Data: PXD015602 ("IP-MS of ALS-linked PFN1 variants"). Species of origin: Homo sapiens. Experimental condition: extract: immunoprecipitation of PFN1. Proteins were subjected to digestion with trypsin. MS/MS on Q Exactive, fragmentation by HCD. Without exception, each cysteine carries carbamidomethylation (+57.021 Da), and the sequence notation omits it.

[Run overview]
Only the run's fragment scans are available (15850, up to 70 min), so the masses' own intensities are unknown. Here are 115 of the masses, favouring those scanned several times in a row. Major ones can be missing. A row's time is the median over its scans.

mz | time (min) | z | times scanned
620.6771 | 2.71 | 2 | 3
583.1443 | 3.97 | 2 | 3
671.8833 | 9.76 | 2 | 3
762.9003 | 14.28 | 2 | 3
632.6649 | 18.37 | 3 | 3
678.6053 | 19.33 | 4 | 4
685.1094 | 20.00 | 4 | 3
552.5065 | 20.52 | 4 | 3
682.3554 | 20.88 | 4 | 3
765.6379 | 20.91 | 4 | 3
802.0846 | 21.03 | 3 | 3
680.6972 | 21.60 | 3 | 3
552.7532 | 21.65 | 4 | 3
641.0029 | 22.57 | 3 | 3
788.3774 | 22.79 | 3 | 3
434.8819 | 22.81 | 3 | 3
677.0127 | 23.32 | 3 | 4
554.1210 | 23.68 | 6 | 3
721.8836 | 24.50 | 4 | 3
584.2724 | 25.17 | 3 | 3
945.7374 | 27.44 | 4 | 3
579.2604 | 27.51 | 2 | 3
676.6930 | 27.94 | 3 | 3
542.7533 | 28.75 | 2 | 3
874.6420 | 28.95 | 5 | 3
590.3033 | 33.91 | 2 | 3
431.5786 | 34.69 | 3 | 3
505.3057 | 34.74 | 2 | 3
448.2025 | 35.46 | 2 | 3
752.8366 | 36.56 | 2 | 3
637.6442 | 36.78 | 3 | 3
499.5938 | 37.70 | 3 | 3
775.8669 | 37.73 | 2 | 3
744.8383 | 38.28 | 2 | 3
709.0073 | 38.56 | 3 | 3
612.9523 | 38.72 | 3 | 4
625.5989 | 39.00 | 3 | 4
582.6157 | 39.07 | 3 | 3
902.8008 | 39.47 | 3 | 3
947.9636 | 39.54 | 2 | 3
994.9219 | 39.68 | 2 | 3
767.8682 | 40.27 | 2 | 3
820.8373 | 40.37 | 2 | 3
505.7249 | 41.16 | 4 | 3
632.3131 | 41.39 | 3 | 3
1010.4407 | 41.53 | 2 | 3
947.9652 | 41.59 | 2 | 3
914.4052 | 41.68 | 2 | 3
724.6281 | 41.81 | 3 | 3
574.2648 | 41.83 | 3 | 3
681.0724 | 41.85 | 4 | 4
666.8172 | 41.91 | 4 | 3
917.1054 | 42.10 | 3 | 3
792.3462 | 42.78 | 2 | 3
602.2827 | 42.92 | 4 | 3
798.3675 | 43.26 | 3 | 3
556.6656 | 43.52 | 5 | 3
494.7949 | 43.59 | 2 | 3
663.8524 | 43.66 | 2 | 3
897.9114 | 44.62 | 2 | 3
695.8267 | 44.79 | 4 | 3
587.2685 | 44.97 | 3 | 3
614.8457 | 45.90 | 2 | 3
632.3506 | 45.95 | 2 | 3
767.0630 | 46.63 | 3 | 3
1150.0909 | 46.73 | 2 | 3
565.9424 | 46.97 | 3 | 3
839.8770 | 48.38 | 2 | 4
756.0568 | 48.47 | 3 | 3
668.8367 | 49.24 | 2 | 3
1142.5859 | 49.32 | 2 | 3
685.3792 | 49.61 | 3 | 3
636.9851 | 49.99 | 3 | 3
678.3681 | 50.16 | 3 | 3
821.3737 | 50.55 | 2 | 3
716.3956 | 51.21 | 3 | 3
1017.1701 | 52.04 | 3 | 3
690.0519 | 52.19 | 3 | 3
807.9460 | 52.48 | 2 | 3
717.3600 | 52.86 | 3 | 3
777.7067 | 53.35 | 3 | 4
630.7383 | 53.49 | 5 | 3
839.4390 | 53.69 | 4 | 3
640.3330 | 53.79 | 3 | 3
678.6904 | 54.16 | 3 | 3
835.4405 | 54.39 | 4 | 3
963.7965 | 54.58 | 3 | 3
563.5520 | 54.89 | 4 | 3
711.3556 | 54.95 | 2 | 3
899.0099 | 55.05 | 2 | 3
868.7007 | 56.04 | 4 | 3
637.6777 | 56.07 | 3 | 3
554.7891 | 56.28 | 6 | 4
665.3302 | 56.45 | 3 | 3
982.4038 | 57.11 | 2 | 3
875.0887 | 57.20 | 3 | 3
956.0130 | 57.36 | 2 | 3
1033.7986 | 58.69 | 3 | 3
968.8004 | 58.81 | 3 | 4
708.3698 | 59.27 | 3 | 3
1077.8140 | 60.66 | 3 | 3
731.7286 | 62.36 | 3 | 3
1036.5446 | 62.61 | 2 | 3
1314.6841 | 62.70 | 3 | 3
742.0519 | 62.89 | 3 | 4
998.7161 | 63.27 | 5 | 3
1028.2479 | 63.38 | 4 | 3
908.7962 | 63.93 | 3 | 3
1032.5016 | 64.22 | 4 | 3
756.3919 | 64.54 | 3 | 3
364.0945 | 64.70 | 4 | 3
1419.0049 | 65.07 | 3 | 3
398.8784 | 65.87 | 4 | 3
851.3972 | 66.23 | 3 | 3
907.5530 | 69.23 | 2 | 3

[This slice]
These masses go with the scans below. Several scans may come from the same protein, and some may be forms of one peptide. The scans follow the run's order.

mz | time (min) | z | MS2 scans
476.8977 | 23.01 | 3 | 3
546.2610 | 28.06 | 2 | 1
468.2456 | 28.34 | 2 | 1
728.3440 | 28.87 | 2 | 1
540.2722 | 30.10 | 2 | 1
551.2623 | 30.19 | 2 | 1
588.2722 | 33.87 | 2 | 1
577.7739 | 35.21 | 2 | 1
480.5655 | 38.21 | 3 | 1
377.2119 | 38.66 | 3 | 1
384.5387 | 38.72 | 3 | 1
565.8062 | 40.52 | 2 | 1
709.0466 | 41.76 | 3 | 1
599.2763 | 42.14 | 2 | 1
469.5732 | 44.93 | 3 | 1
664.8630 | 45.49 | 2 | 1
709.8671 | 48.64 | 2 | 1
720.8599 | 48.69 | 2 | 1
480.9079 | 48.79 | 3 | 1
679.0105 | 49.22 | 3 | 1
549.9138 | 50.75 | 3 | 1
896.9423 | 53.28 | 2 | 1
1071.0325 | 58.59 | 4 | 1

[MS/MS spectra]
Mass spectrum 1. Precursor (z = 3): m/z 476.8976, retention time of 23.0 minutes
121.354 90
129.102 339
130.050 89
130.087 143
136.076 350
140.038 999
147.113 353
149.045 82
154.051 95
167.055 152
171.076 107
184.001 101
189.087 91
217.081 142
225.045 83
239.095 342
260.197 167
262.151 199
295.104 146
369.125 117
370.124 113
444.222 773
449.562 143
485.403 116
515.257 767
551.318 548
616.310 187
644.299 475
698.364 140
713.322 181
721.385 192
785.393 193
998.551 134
Ranked matches:
* SRAEAESM(+15.99)YQIK (prob. 99%)
Assignments: 147.113 = y1, 260.197 = y2, 551.318 = y4, 698.364 = y5, 785.393 = y6, 444.222 = b4, 515.257 = b5, 644.299 = b6, 129.102 = y1-H2O, 130.087 = y1-NH3, 721.385 = y6-CH4SO, 713.322 = b7-H2O, 189.087 = ES-CO internal, 217.081 = ES internal, 136.076 = imm Y

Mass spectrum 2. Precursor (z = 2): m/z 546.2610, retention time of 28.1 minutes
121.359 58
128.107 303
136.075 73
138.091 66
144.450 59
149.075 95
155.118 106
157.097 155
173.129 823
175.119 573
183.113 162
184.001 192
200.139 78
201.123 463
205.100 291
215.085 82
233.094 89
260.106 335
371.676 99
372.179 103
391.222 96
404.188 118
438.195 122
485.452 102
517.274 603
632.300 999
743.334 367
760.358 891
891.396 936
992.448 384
Ranked matches:
* VTMQN(+0.98)LNDR (prob. 99%)
Assignments: 175.119 = y1, 404.188 = y3, 517.274 = y4, 632.300 = y5, 760.358 = y6, 891.396 = y7, 992.448 = y8, 201.123 = b2, 743.334 = y6-NH3, 371.676 = y6-H2O 2+, 183.113 = b2-H2O, 173.129 = a2, 205.100 = TM-CO internal, 215.085 = TM-H2O internal, 233.094 = TM internal, 260.106 = MQ internal

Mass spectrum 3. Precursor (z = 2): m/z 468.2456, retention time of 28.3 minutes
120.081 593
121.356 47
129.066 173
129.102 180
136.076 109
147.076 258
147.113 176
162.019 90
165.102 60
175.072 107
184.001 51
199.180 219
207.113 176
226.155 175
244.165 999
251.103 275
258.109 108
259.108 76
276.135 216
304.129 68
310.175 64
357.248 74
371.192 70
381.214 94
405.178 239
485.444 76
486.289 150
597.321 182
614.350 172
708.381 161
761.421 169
Ranked matches:
* SSFQEIPK (prob. 99%)
Assignments: 147.113 = y1, 244.165 = y2, 357.248 = y3, 486.289 = y4, 614.350 = y5, 761.421 = y6, 381.214 = y6 2+, 175.072 = b2, 129.102 = y1-H2O, 226.155 = y2-H2O, 597.321 = y5-NH3, 304.129 = b3-H2O, 147.076 = a2, 258.109 = QE internal, 276.135 = FQ internal, 371.192 = QEI internal, 405.178 = FQE internal, 120.081 = imm F

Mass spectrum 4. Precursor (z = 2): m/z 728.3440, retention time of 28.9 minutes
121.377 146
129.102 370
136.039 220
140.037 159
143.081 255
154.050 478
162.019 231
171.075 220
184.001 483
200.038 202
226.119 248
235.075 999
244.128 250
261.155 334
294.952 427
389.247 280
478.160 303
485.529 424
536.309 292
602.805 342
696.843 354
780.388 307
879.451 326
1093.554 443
Ranked matches:
* SM(+15.99)QDVVEDFKNK (prob. 99%)
Assignments: 261.155 = y2, 389.247 = y3, 536.309 = y4, 780.388 = y6, 879.451 = y7, 1093.554 = y9, 235.075 = b2, 478.160 = b4, 129.102 = y1-H2O, 244.128 = y2-NH3, 171.075 = b2-CH4SO

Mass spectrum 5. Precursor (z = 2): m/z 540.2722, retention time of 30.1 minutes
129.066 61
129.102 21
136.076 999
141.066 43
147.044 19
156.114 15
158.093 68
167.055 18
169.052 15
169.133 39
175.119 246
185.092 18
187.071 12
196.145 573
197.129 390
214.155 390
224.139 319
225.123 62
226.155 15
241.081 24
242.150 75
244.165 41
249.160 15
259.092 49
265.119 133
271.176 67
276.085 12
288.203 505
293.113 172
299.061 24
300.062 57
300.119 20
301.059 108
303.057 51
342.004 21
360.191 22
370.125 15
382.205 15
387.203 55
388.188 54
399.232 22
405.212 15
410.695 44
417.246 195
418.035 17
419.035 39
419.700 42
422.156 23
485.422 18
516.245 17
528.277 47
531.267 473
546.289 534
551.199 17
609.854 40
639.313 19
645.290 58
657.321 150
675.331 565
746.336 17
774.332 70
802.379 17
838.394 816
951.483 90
Ranked matches:
* QLYEEEIR (prob. 99%)
Assignments: 175.119 = y1, 288.203 = y2, 417.246 = y3, 546.289 = y4, 675.331 = y5, 838.394 = y6, 419.700 = y6 2+, 951.483 = y7, 242.150 = b2, 405.212 = b3, 158.093 = y1-NH3, 271.176 = y2-NH3, 399.232 = y3-H2O, 528.277 = y4-H2O, 657.321 = y5-H2O, 410.695 = y6-H2O 2+, 224.139 = b2-H2O, 225.123 = b2-NH3, 387.203 = b3-H2O, 388.188 = b3-NH3, 516.245 = b4-H2O, 645.290 = b5-H2O, 774.332 = b6-H2O, 214.155 = a2, 531.267 = prec-H2O 2+, 241.081 = EE-H2O internal, 259.092 = EE internal, 265.119 = YE-CO internal, 293.113 = YE internal, 422.156 = YEE internal, 551.199 = YEEE internal, 136.076 = imm Y

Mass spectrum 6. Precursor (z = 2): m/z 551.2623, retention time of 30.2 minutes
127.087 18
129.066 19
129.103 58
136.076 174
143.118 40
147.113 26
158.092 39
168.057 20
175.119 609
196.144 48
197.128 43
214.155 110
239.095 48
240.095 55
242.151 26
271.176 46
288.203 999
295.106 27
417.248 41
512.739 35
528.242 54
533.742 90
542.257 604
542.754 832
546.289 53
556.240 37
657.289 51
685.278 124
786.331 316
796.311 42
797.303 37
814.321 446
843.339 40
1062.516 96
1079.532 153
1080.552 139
Relative to scan 5, the neutral mass is about 21.98 Da heavier. The peaks in common include scan 5's b2, y1, y2, y3 and y4.
Ranked matches:
* QLYEEEIR and a sodium ion in place of a proton (+21.982 Da), position not fixed by the fragments (prob. 90%)
Assignments: 175.119 = y1, 288.203 = y2, 417.248 = y3, 546.289 = y4, 242.151 = b2, 556.240 = b4, 685.278 = b5, 814.321 = b6, 158.092 = y1-NH3, 271.176 = y2-NH3, 843.339 = y6-NH3, 796.311 = b6-H2O, 797.303 = b6-NH3, 214.155 = a2, 528.242 = a4, 657.289 = a5, 786.331 = a6, 542.257 = prec-H2O 2+, 542.754 = prec-NH3 2+, 136.076 = imm Y

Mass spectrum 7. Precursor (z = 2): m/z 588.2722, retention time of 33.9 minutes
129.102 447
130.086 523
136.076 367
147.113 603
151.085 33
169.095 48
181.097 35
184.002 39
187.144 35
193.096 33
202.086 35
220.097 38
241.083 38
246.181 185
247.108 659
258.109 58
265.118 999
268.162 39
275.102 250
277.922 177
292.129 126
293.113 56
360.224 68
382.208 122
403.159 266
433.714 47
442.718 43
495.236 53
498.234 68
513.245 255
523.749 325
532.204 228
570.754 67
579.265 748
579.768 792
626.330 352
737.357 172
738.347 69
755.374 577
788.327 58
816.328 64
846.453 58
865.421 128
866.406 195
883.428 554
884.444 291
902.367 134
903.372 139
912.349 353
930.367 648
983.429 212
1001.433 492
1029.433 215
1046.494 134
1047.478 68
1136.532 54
Ranked matches: no peptide assigned

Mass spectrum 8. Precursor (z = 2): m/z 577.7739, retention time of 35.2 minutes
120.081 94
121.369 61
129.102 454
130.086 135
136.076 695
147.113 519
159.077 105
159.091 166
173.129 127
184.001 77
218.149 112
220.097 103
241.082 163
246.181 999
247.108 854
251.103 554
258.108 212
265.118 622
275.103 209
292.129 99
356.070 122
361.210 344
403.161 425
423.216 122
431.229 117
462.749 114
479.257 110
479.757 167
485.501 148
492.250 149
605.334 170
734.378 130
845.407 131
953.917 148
Ranked matches:
* EYQELMN(+0.98)VK (prob. 99%)
Assignments: 147.113 = y1, 246.181 = y2, 361.210 = y3, 492.250 = y4, 605.334 = y5, 734.378 = y6, 129.102 = y1-H2O, 130.086 = y1-NH3, 845.407 = y7-NH3, 275.103 = b2-H2O, 403.161 = b3-H2O, 265.118 = a2, 258.108 = QE internal, 292.129 = YQ internal, 136.076 = imm Y

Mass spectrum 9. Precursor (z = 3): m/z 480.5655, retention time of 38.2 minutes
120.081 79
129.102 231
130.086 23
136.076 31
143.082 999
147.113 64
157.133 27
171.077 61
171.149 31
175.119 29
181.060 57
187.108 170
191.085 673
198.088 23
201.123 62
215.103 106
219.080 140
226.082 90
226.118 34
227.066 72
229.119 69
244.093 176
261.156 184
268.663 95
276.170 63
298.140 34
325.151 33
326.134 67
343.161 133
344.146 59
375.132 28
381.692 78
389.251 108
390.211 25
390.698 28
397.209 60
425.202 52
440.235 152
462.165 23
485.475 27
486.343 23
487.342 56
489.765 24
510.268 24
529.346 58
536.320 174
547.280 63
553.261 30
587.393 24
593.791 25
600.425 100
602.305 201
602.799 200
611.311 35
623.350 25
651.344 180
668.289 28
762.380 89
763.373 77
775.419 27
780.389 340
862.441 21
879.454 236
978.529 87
Compared with scan 4, the neutral mass is about 16.00 Da lighter. Shared peaks include scan 4's y2, y3, y4, y6 and y7. Moved by the same mass: scan 4's b2 to 219.080, b4 to 462.165.
Ranked matches:
* SMQDVVEDFKNK (prob. 99%)
Assignments: 147.113 = y1, 261.156 = y2, 389.251 = y3, 536.320 = y4, 268.663 = y4 2+, 651.344 = y5, 780.389 = y6, 390.698 = y6 2+, 879.454 = y7, 440.235 = y7 2+, 978.529 = y8, 489.765 = y8 2+, 547.280 = y9 2+, 611.311 = y10 2+, 219.080 = b2, 462.165 = b4, 129.102 = y1-H2O, 130.086 = y1-NH3, 762.380 = y6-H2O, 381.692 = y6-H2O 2+, 602.305 = y10-H2O 2+, 602.799 = y10-NH3 2+, 191.085 = a2, 187.108 = DV-CO internal, 201.123 = VE-CO internal, 215.103 = DV internal, 229.119 = VE internal, 244.093 = QD internal, 276.170 = FK internal, 326.134 = VED-H2O internal, 343.161 = QDV internal, 344.146 = VED internal, 375.132 = MQD internal, 390.211 = FKN internal, 120.081 = imm F

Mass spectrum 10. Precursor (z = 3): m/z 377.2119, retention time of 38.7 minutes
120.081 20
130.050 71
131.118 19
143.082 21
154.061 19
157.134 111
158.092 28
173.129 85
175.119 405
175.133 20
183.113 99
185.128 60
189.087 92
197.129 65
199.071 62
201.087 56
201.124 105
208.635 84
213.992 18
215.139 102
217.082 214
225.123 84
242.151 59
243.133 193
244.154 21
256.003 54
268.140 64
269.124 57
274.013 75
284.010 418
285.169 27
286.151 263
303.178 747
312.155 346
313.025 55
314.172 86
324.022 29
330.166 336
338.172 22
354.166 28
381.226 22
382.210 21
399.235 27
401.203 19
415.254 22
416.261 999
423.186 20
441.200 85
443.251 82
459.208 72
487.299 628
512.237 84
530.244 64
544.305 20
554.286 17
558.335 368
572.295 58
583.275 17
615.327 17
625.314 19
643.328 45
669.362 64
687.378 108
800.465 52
Ranked matches:
* LSELEAALQR (prob. 99%)
Assignments: 175.119 = y1, 303.178 = y2, 416.261 = y3, 208.635 = y3 2+, 487.299 = y4, 244.154 = y4 2+, 558.335 = y5, 687.378 = y6, 800.465 = y7, 201.124 = b2, 330.166 = b3, 443.251 = b4, 572.295 = b5, 643.328 = b6, 158.092 = y1-NH3, 285.169 = y2-H2O, 286.151 = y2-NH3, 399.235 = y3-NH3, 669.362 = y6-H2O, 183.113 = b2-H2O, 312.155 = b3-H2O, 554.286 = b5-H2O, 625.314 = b6-H2O, 173.129 = a2, 415.254 = a4, 143.082 = AA internal, 157.134 = AL-CO internal, 185.128 = AL internal, 189.087 = SE-CO internal, 199.071 = SE-H2O internal, 201.087 = EA internal, 215.139 = EL-CO internal, 217.082 = SE internal, 225.123 = EL-H2O internal, 242.151 = LQ internal, 243.133 = EL internal, 314.172 = LEA internal, 459.208 = SELE internal

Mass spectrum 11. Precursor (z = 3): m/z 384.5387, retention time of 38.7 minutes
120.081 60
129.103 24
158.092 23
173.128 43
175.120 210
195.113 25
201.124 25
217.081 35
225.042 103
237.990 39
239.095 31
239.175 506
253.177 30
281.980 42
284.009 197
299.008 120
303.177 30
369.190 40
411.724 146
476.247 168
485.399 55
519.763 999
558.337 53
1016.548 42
Relative to scan 10, this peptide measures about 21.98 Da heavier. The peaks in common include scan 10's b2, y1, y2 and y5.
Ranked matches:
* LSELEAALQR with a sodium ion in place of a proton (+21.982 Da); the site is not settled (prob. 90%)
Assignments: 175.120 = y1, 303.177 = y2, 558.337 = y5, 411.724 = y7 2+, 476.247 = y8 2+, 519.763 = y9 2+, 201.124 = b2, 158.092 = y1-NH3, 173.128 = a2, 217.081 = SE internal

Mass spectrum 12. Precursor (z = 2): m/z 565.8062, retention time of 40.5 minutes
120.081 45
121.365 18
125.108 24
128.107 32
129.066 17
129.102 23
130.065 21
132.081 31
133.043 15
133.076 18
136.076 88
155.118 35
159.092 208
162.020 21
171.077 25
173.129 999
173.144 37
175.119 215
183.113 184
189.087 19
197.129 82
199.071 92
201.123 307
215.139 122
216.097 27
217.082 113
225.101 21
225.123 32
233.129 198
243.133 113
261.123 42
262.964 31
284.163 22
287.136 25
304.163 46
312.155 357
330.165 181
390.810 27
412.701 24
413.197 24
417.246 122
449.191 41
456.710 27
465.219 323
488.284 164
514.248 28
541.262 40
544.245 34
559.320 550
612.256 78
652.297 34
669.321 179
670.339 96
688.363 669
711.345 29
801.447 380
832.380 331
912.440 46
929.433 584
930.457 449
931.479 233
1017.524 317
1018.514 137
Compared with scan 10, the neutral mass is about 0.98 Da heavier. Shared peaks include scan 10's b2, b3 and y1. Moved by the same mass: scan 10's y2 to 304.163, y3 to 417.246, y4 to 488.284, y5 to 559.320, y6 to 688.363.
Ranked matches:
* LSELEAALQ(+0.98)R (prob. 99%)
Assignments: 175.119 = y1, 304.163 = y2, 417.246 = y3, 488.284 = y4, 559.320 = y5, 688.363 = y6, 801.447 = y7, 1017.524 = y9, 201.123 = b2, 330.165 = b3, 287.136 = y2-NH3, 183.113 = b2-H2O, 312.155 = b3-H2O, 173.129 = a2, 189.087 = SE-CO internal, 199.071 = SE-H2O internal, 215.139 = EL-CO internal, 217.082 = SE internal, 225.123 = EL-H2O internal, 243.133 = EL internal

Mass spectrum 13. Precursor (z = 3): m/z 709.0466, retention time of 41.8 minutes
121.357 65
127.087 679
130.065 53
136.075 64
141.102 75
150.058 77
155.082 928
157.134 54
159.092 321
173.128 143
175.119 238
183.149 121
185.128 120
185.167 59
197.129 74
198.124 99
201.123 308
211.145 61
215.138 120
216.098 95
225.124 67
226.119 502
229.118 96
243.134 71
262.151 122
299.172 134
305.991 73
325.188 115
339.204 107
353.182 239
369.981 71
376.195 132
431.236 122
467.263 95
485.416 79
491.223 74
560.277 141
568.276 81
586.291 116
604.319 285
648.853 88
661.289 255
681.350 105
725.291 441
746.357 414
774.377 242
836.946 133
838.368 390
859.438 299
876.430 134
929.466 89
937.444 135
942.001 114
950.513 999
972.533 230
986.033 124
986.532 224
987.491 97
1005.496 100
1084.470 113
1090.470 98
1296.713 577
Ranked matches:
* GPAPLQQHPQVLLWEQQR (prob. 99%)
Assignments: 175.119 = y1, 431.236 = y3, 560.277 = y4, 746.357 = y5, 859.438 = y6, 972.533 = y7, 1296.713 = y10, 648.853 = y10 2+, 950.513 = y15 2+, 986.033 = y16 2+, 155.082 = b2, 226.119 = b3, 942.001 = y15-NH3 2+, 127.087 = a2, 198.124 = a3, 183.149 = PL-CO internal, 211.145 = PL internal, 325.188 = PQV internal, 339.204 = PLQ internal, 467.263 = PLQQ internal, 604.319 = PLQQH internal, 159.092 = imm W, 986.532 = y16 2+ isotope
Probable second peptide in the scan: ELQSQISDTSVVLSM(+15.99)DNSR (3+), giving 243.134 = b2, 262.151 = y2, 376.195 = y3, 491.223 = y4, 725.291 = y6, 838.368 = y7, 937.444 = y8

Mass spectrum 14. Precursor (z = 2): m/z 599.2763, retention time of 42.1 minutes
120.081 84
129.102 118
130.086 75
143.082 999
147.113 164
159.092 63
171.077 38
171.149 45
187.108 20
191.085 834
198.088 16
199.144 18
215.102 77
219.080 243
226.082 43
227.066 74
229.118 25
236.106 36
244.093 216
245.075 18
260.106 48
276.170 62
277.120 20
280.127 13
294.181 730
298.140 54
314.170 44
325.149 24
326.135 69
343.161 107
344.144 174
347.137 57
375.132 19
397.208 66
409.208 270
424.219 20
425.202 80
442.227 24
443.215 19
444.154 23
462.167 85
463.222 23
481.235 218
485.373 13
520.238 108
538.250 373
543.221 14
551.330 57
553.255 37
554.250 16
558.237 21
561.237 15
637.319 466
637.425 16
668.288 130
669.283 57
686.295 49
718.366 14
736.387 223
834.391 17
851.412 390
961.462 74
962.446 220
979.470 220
Relative to scan 9, the neutral mass is about 242.14 Da lighter. Recurring here: that scan's b2, b4 and y1. Shifted by that mass: scan 9's y4 to 294.181 (y2 here), y5 to 409.208 (y3 here), y6 to 538.250 (y4 here), y7 to 637.319 (y5 here), y8 to 736.387 (y6 here).
Ranked matches:
* SMQDVVEDFK (prob. 99%)
Assignments: 147.113 = y1, 294.181 = y2, 409.208 = y3, 538.250 = y4, 637.319 = y5, 736.387 = y6, 851.412 = y7, 979.470 = y8, 219.080 = b2, 347.137 = b3, 462.167 = b4, 561.237 = b5, 129.102 = y1-H2O, 130.086 = y1-NH3, 276.170 = y2-H2O, 520.238 = y4-H2O, 834.391 = y7-NH3, 961.462 = y8-H2O, 962.446 = y8-NH3, 481.235 = y8-H2O 2+, 444.154 = b4-H2O, 543.221 = b5-H2O, 191.085 = a2, 171.149 = VV-CO internal, 187.108 = DV-CO internal, 199.144 = VV internal, 215.102 = DV internal, 227.066 = ED-H2O internal, 229.118 = VE internal, 244.093 = QD internal, 245.075 = ED internal, 260.106 = MQ internal, 314.170 = DVV internal, 326.135 = VED-H2O internal, 343.161 = QDV internal, 344.144 = VED internal, 375.132 = MQD internal, 442.227 = QDVV internal, 443.215 = DVVE internal, 120.081 = imm F

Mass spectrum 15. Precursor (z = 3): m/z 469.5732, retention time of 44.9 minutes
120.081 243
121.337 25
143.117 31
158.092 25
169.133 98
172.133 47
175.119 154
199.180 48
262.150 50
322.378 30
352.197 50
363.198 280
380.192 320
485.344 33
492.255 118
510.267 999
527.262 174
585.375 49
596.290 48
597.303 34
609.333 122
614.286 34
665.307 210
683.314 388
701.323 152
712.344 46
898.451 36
Ranked matches:
* (+42.01)-SIHFSSPVFTSR (prob. 99%)
Assignments: 175.119 = y1, 262.150 = y2, 363.198 = y3, 510.267 = y4, 609.333 = y5, 380.192 = b3, 527.262 = b4, 614.286 = b5, 701.323 = b6, 158.092 = y1-NH3, 492.255 = y4-H2O, 683.314 = b6-H2O, 352.197 = a3, 120.081 = imm F

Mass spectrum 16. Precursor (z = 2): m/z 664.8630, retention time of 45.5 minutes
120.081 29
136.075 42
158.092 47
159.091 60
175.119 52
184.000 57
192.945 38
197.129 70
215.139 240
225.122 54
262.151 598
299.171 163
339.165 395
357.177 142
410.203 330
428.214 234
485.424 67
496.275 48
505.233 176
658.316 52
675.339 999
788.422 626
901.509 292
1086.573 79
Ranked matches:
* ELNALIGLAGDSR (prob. 99%)
Assignments: 175.119 = y1, 262.151 = y2, 505.233 = y5, 675.339 = y7, 788.422 = y8, 901.509 = y9, 357.177 = b3, 428.214 = b4, 158.092 = y1-NH3, 658.316 = y7-NH3, 225.122 = b2-H2O, 339.165 = b3-H2O, 410.203 = b4-H2O, 215.139 = a2, 299.171 = LNA internal

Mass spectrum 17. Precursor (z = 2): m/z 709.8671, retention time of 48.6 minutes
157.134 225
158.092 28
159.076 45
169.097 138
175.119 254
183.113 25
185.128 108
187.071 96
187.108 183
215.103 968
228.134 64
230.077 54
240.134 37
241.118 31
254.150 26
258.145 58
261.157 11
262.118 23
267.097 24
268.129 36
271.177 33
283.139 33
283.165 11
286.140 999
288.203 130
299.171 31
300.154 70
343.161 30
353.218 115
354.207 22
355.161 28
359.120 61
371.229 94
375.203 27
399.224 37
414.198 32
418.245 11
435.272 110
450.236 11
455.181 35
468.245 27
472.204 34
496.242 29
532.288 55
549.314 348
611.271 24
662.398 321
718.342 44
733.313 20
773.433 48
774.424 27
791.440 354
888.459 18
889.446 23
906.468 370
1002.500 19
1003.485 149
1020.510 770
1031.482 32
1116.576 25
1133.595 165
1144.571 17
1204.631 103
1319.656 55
Ranked matches:
* VDALNDEINFLR (prob. 99%)
Assignments: 175.119 = y1, 288.203 = y2, 435.272 = y3, 549.314 = y4, 662.398 = y5, 791.440 = y6, 906.468 = y7, 1020.510 = y8, 1133.595 = y9, 1204.631 = y10, 1319.656 = y11, 215.103 = b2, 286.140 = b3, 399.224 = b4, 158.092 = y1-NH3, 271.177 = y2-NH3, 418.245 = y3-NH3, 532.288 = y4-NH3, 773.433 = y6-H2O, 888.459 = y7-H2O, 889.446 = y7-NH3, 1002.500 = y8-H2O, 1003.485 = y8-NH3, 1116.576 = y9-NH3, 268.129 = b3-H2O, 496.242 = b5-NH3, 611.271 = b6-NH3, 187.108 = a2, 258.145 = a3, 371.229 = a4, 157.134 = AL-CO internal, 159.076 = DA-CO internal, 185.128 = AL internal, 187.071 = DA internal, 228.134 = LN internal, 230.077 = ND internal, 262.118 = NF internal, 299.171 = ALN internal, 300.154 = DAL internal, 343.161 = LND internal, 359.120 = NDE internal, 375.203 = INF internal, 414.198 = DALN internal, 472.204 = LNDE internal

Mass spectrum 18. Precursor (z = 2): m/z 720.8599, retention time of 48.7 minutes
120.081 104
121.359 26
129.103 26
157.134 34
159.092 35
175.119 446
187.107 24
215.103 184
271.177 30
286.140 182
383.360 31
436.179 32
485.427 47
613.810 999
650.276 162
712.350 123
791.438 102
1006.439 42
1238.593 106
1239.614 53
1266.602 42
Ranked matches:
* VDALNDEINFLR + a sodium ion in place of a proton (+21.982 Da) (site open) (prob. 40%)
Assignments: 175.119 = y1, 791.438 = y6, 613.810 = y10 2+, 215.103 = b2, 286.140 = b3, 650.276 = b6, 1006.439 = b9, 1266.602 = b11, 271.177 = y2-NH3, 187.107 = a2, 712.350 = prec-NH3 2+, 436.179 = ALND(+21.98) internal, 120.081 = imm F

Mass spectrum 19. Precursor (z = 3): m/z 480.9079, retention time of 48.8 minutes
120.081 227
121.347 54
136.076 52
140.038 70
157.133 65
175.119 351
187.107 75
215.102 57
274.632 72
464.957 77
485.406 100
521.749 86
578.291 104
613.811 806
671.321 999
Ranked matches:
* VDALNDEINFLR and a sodium ion in place of a proton (+21.982 Da), position not fixed by the fragments (prob. 40%)
Assignments: 175.119 = y1, 521.749 = y8 2+, 578.291 = y9 2+, 613.811 = y10 2+, 671.321 = y11 2+, 215.102 = b2, 187.107 = a2, 120.081 = imm F

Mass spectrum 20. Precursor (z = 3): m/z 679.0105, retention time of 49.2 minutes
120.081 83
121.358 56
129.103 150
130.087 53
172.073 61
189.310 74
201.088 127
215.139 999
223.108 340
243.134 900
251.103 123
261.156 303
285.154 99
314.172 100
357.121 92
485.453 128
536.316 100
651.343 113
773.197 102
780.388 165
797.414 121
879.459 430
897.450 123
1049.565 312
Ranked matches:
* LEAELGNMQGLVEDFKNK (prob. 90%)
Assignments: 261.156 = y2, 536.316 = y4, 651.343 = y5, 780.388 = y6, 879.459 = y7, 1049.565 = y9, 243.134 = b2, 314.172 = b3, 129.103 = y1-H2O, 130.087 = y1-NH3, 215.139 = a2, 172.073 = GN internal, 201.088 = EA internal, 285.154 = LGN internal, 120.081 = imm F

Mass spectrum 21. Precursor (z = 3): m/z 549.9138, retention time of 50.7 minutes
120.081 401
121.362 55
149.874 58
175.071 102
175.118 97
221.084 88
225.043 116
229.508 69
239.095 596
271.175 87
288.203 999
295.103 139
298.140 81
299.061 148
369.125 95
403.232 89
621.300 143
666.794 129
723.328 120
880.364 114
Ranked matches:
* DSLLQDGEFSMDLR with a sodium ion in place of a proton (+21.982 Da); the site is not settled (prob. 90%)
Assignments: 175.118 = y1, 288.203 = y2, 403.232 = y3, 621.300 = y5, 666.794 = y11 2+, 880.364 = b8, 271.175 = y2-NH3, 298.140 = b3-H2O, 175.071 = a2, 120.081 = imm F

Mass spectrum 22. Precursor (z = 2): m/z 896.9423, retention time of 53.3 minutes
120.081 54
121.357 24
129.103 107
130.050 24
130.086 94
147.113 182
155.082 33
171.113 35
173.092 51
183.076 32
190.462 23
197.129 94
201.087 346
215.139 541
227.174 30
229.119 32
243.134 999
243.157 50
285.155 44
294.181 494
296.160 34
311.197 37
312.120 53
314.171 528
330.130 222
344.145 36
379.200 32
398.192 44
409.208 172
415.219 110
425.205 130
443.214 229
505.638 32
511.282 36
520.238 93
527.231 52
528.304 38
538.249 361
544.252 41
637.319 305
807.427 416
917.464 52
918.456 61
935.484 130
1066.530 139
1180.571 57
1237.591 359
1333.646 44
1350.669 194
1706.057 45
Against scan 20, the neutral mass is about 242.14 Da lighter. The peaks in common include scan 20's b2 and b3. Moved by the same mass: that scan's y4 to 294.181 (y2 here), y5 to 409.208 (y3 here), y6 to 538.249 (y4 here), y7 to 637.319 (y5 here), y9 to 807.427 (y7 here).
Ranked matches:
* LEAELGNMQGLVEDFK (prob. 99%)
Assignments: 147.113 = y1, 294.181 = y2, 409.208 = y3, 538.249 = y4, 637.319 = y5, 807.427 = y7, 935.484 = y8, 1066.530 = y9, 1180.571 = y10, 1237.591 = y11, 1350.669 = y12, 243.134 = b2, 314.171 = b3, 443.214 = b4, 129.103 = y1-H2O, 130.086 = y1-NH3, 520.238 = y4-H2O, 918.456 = y8-NH3, 1333.646 = y12-NH3, 296.160 = b3-H2O, 425.205 = b4-H2O, 215.139 = a2, 415.219 = a4, 171.113 = LG internal, 173.092 = EA-CO internal, 183.076 = EA-H2O internal, 201.087 = EA internal, 229.119 = VE internal, 285.155 = LGN internal, 312.120 = EAE-H2O internal, 330.130 = EAE internal, 344.145 = VED internal, 120.081 = imm F

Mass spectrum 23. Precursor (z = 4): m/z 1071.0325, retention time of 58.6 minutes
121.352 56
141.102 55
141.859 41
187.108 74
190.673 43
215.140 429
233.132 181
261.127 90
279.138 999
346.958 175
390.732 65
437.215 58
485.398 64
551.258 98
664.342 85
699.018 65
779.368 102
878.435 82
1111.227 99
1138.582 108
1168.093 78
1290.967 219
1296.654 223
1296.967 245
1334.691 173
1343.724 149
Ranked matches: no peptide assigned

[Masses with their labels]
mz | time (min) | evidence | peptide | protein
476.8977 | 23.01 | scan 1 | SRAEAESM(+15.99)YQIK | KRT8 (or a close relative)
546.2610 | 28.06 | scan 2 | VTMQN(+0.98)LNDR | KRT10 (or a close relative), a contaminant
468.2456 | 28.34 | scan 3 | SSFQEIPK | EFCAB14
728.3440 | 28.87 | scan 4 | SM(+15.99)QDVVEDFKNK | KRT7 (or a close relative)
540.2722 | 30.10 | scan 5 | QLYEEEIR | KRT8 (or a close relative)
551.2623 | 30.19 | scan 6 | QLYEEEIR and a sodium ion in place of a proton (+21.982 Da), position not fixed by the fragments | KRT8 (or a close relative)
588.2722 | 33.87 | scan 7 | not assigned | -
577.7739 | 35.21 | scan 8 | EYQELMN(+0.98)VK | KRT8 (or a close relative)
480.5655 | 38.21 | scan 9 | SMQDVVEDFKNK | KRT7 (or a close relative)
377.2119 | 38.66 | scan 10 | LSELEAALQR | KRT8 (or a close relative)
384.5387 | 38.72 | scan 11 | LSELEAALQR and a sodium ion in place of a proton (+21.982 Da), position not fixed by the fragments | KRT8 (or a close relative)
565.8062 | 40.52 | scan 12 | LSELEAALQ(+0.98)R | KRT8 (or a close relative)
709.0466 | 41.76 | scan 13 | GPAPLQQHPQVLLWEQQR | HDAC7
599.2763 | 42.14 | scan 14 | SMQDVVEDFK | KRT7 (or a close relative)
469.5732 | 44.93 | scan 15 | (+42.01)-SIHFSSPVFTSR | KRT7 (or a close relative)
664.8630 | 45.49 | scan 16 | ELNALIGLAGDSR | EFCAB14
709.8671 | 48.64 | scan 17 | VDALNDEINFLR | KRT7 (or a close relative)
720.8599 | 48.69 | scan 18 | VDALNDEINFLR and a sodium ion in place of a proton (+21.982 Da), position not fixed by the fragments (only a guess) | KRT7 (or a close relative), if the peptide is right
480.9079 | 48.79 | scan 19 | VDALNDEINFLR and a sodium ion in place of a proton (+21.982 Da), position not fixed by the fragments (only a guess) | KRT7 (or a close relative), if the peptide is right
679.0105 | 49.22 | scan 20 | LEAELGNMQGLVEDFKNK | KRT8 (or a close relative)
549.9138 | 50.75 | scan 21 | DSLLQDGEFSMDLR with a sodium ion in place of a proton (+21.982 Da) (unlocalised) | PFN1
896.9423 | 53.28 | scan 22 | LEAELGNMQGLVEDFK | KRT8 (or a close relative)
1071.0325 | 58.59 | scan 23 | not assigned | -

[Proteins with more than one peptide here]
- Scans 1, 5, 6, 8, 10, 11, 12, 20 and 22: 6 peptides of Keratin, type II cytoskeletal 8 (KRT8, P05787). These scans cover residues 161-178, 226-233, 274-285, 353-362 and 373-381 of its 483 residues. 1 of the peptides could also come from a close relative.
- Scans 3 and 16: 2 peptides of EF-hand calcium-binding domain-containing protein 14 (EFCAB14, O75071). These scans cover residues 6-18 and 118-125 of its 495 residues.
- Scans 4, 9, 14, 15 and 17: 4 peptides of Keratin, type II cytoskeletal 7 (KRT7, P08729). These scans cover residues 2-13, 168-179 and 215-226 of its 469 residues. Scans 18 and 19 may belong here too.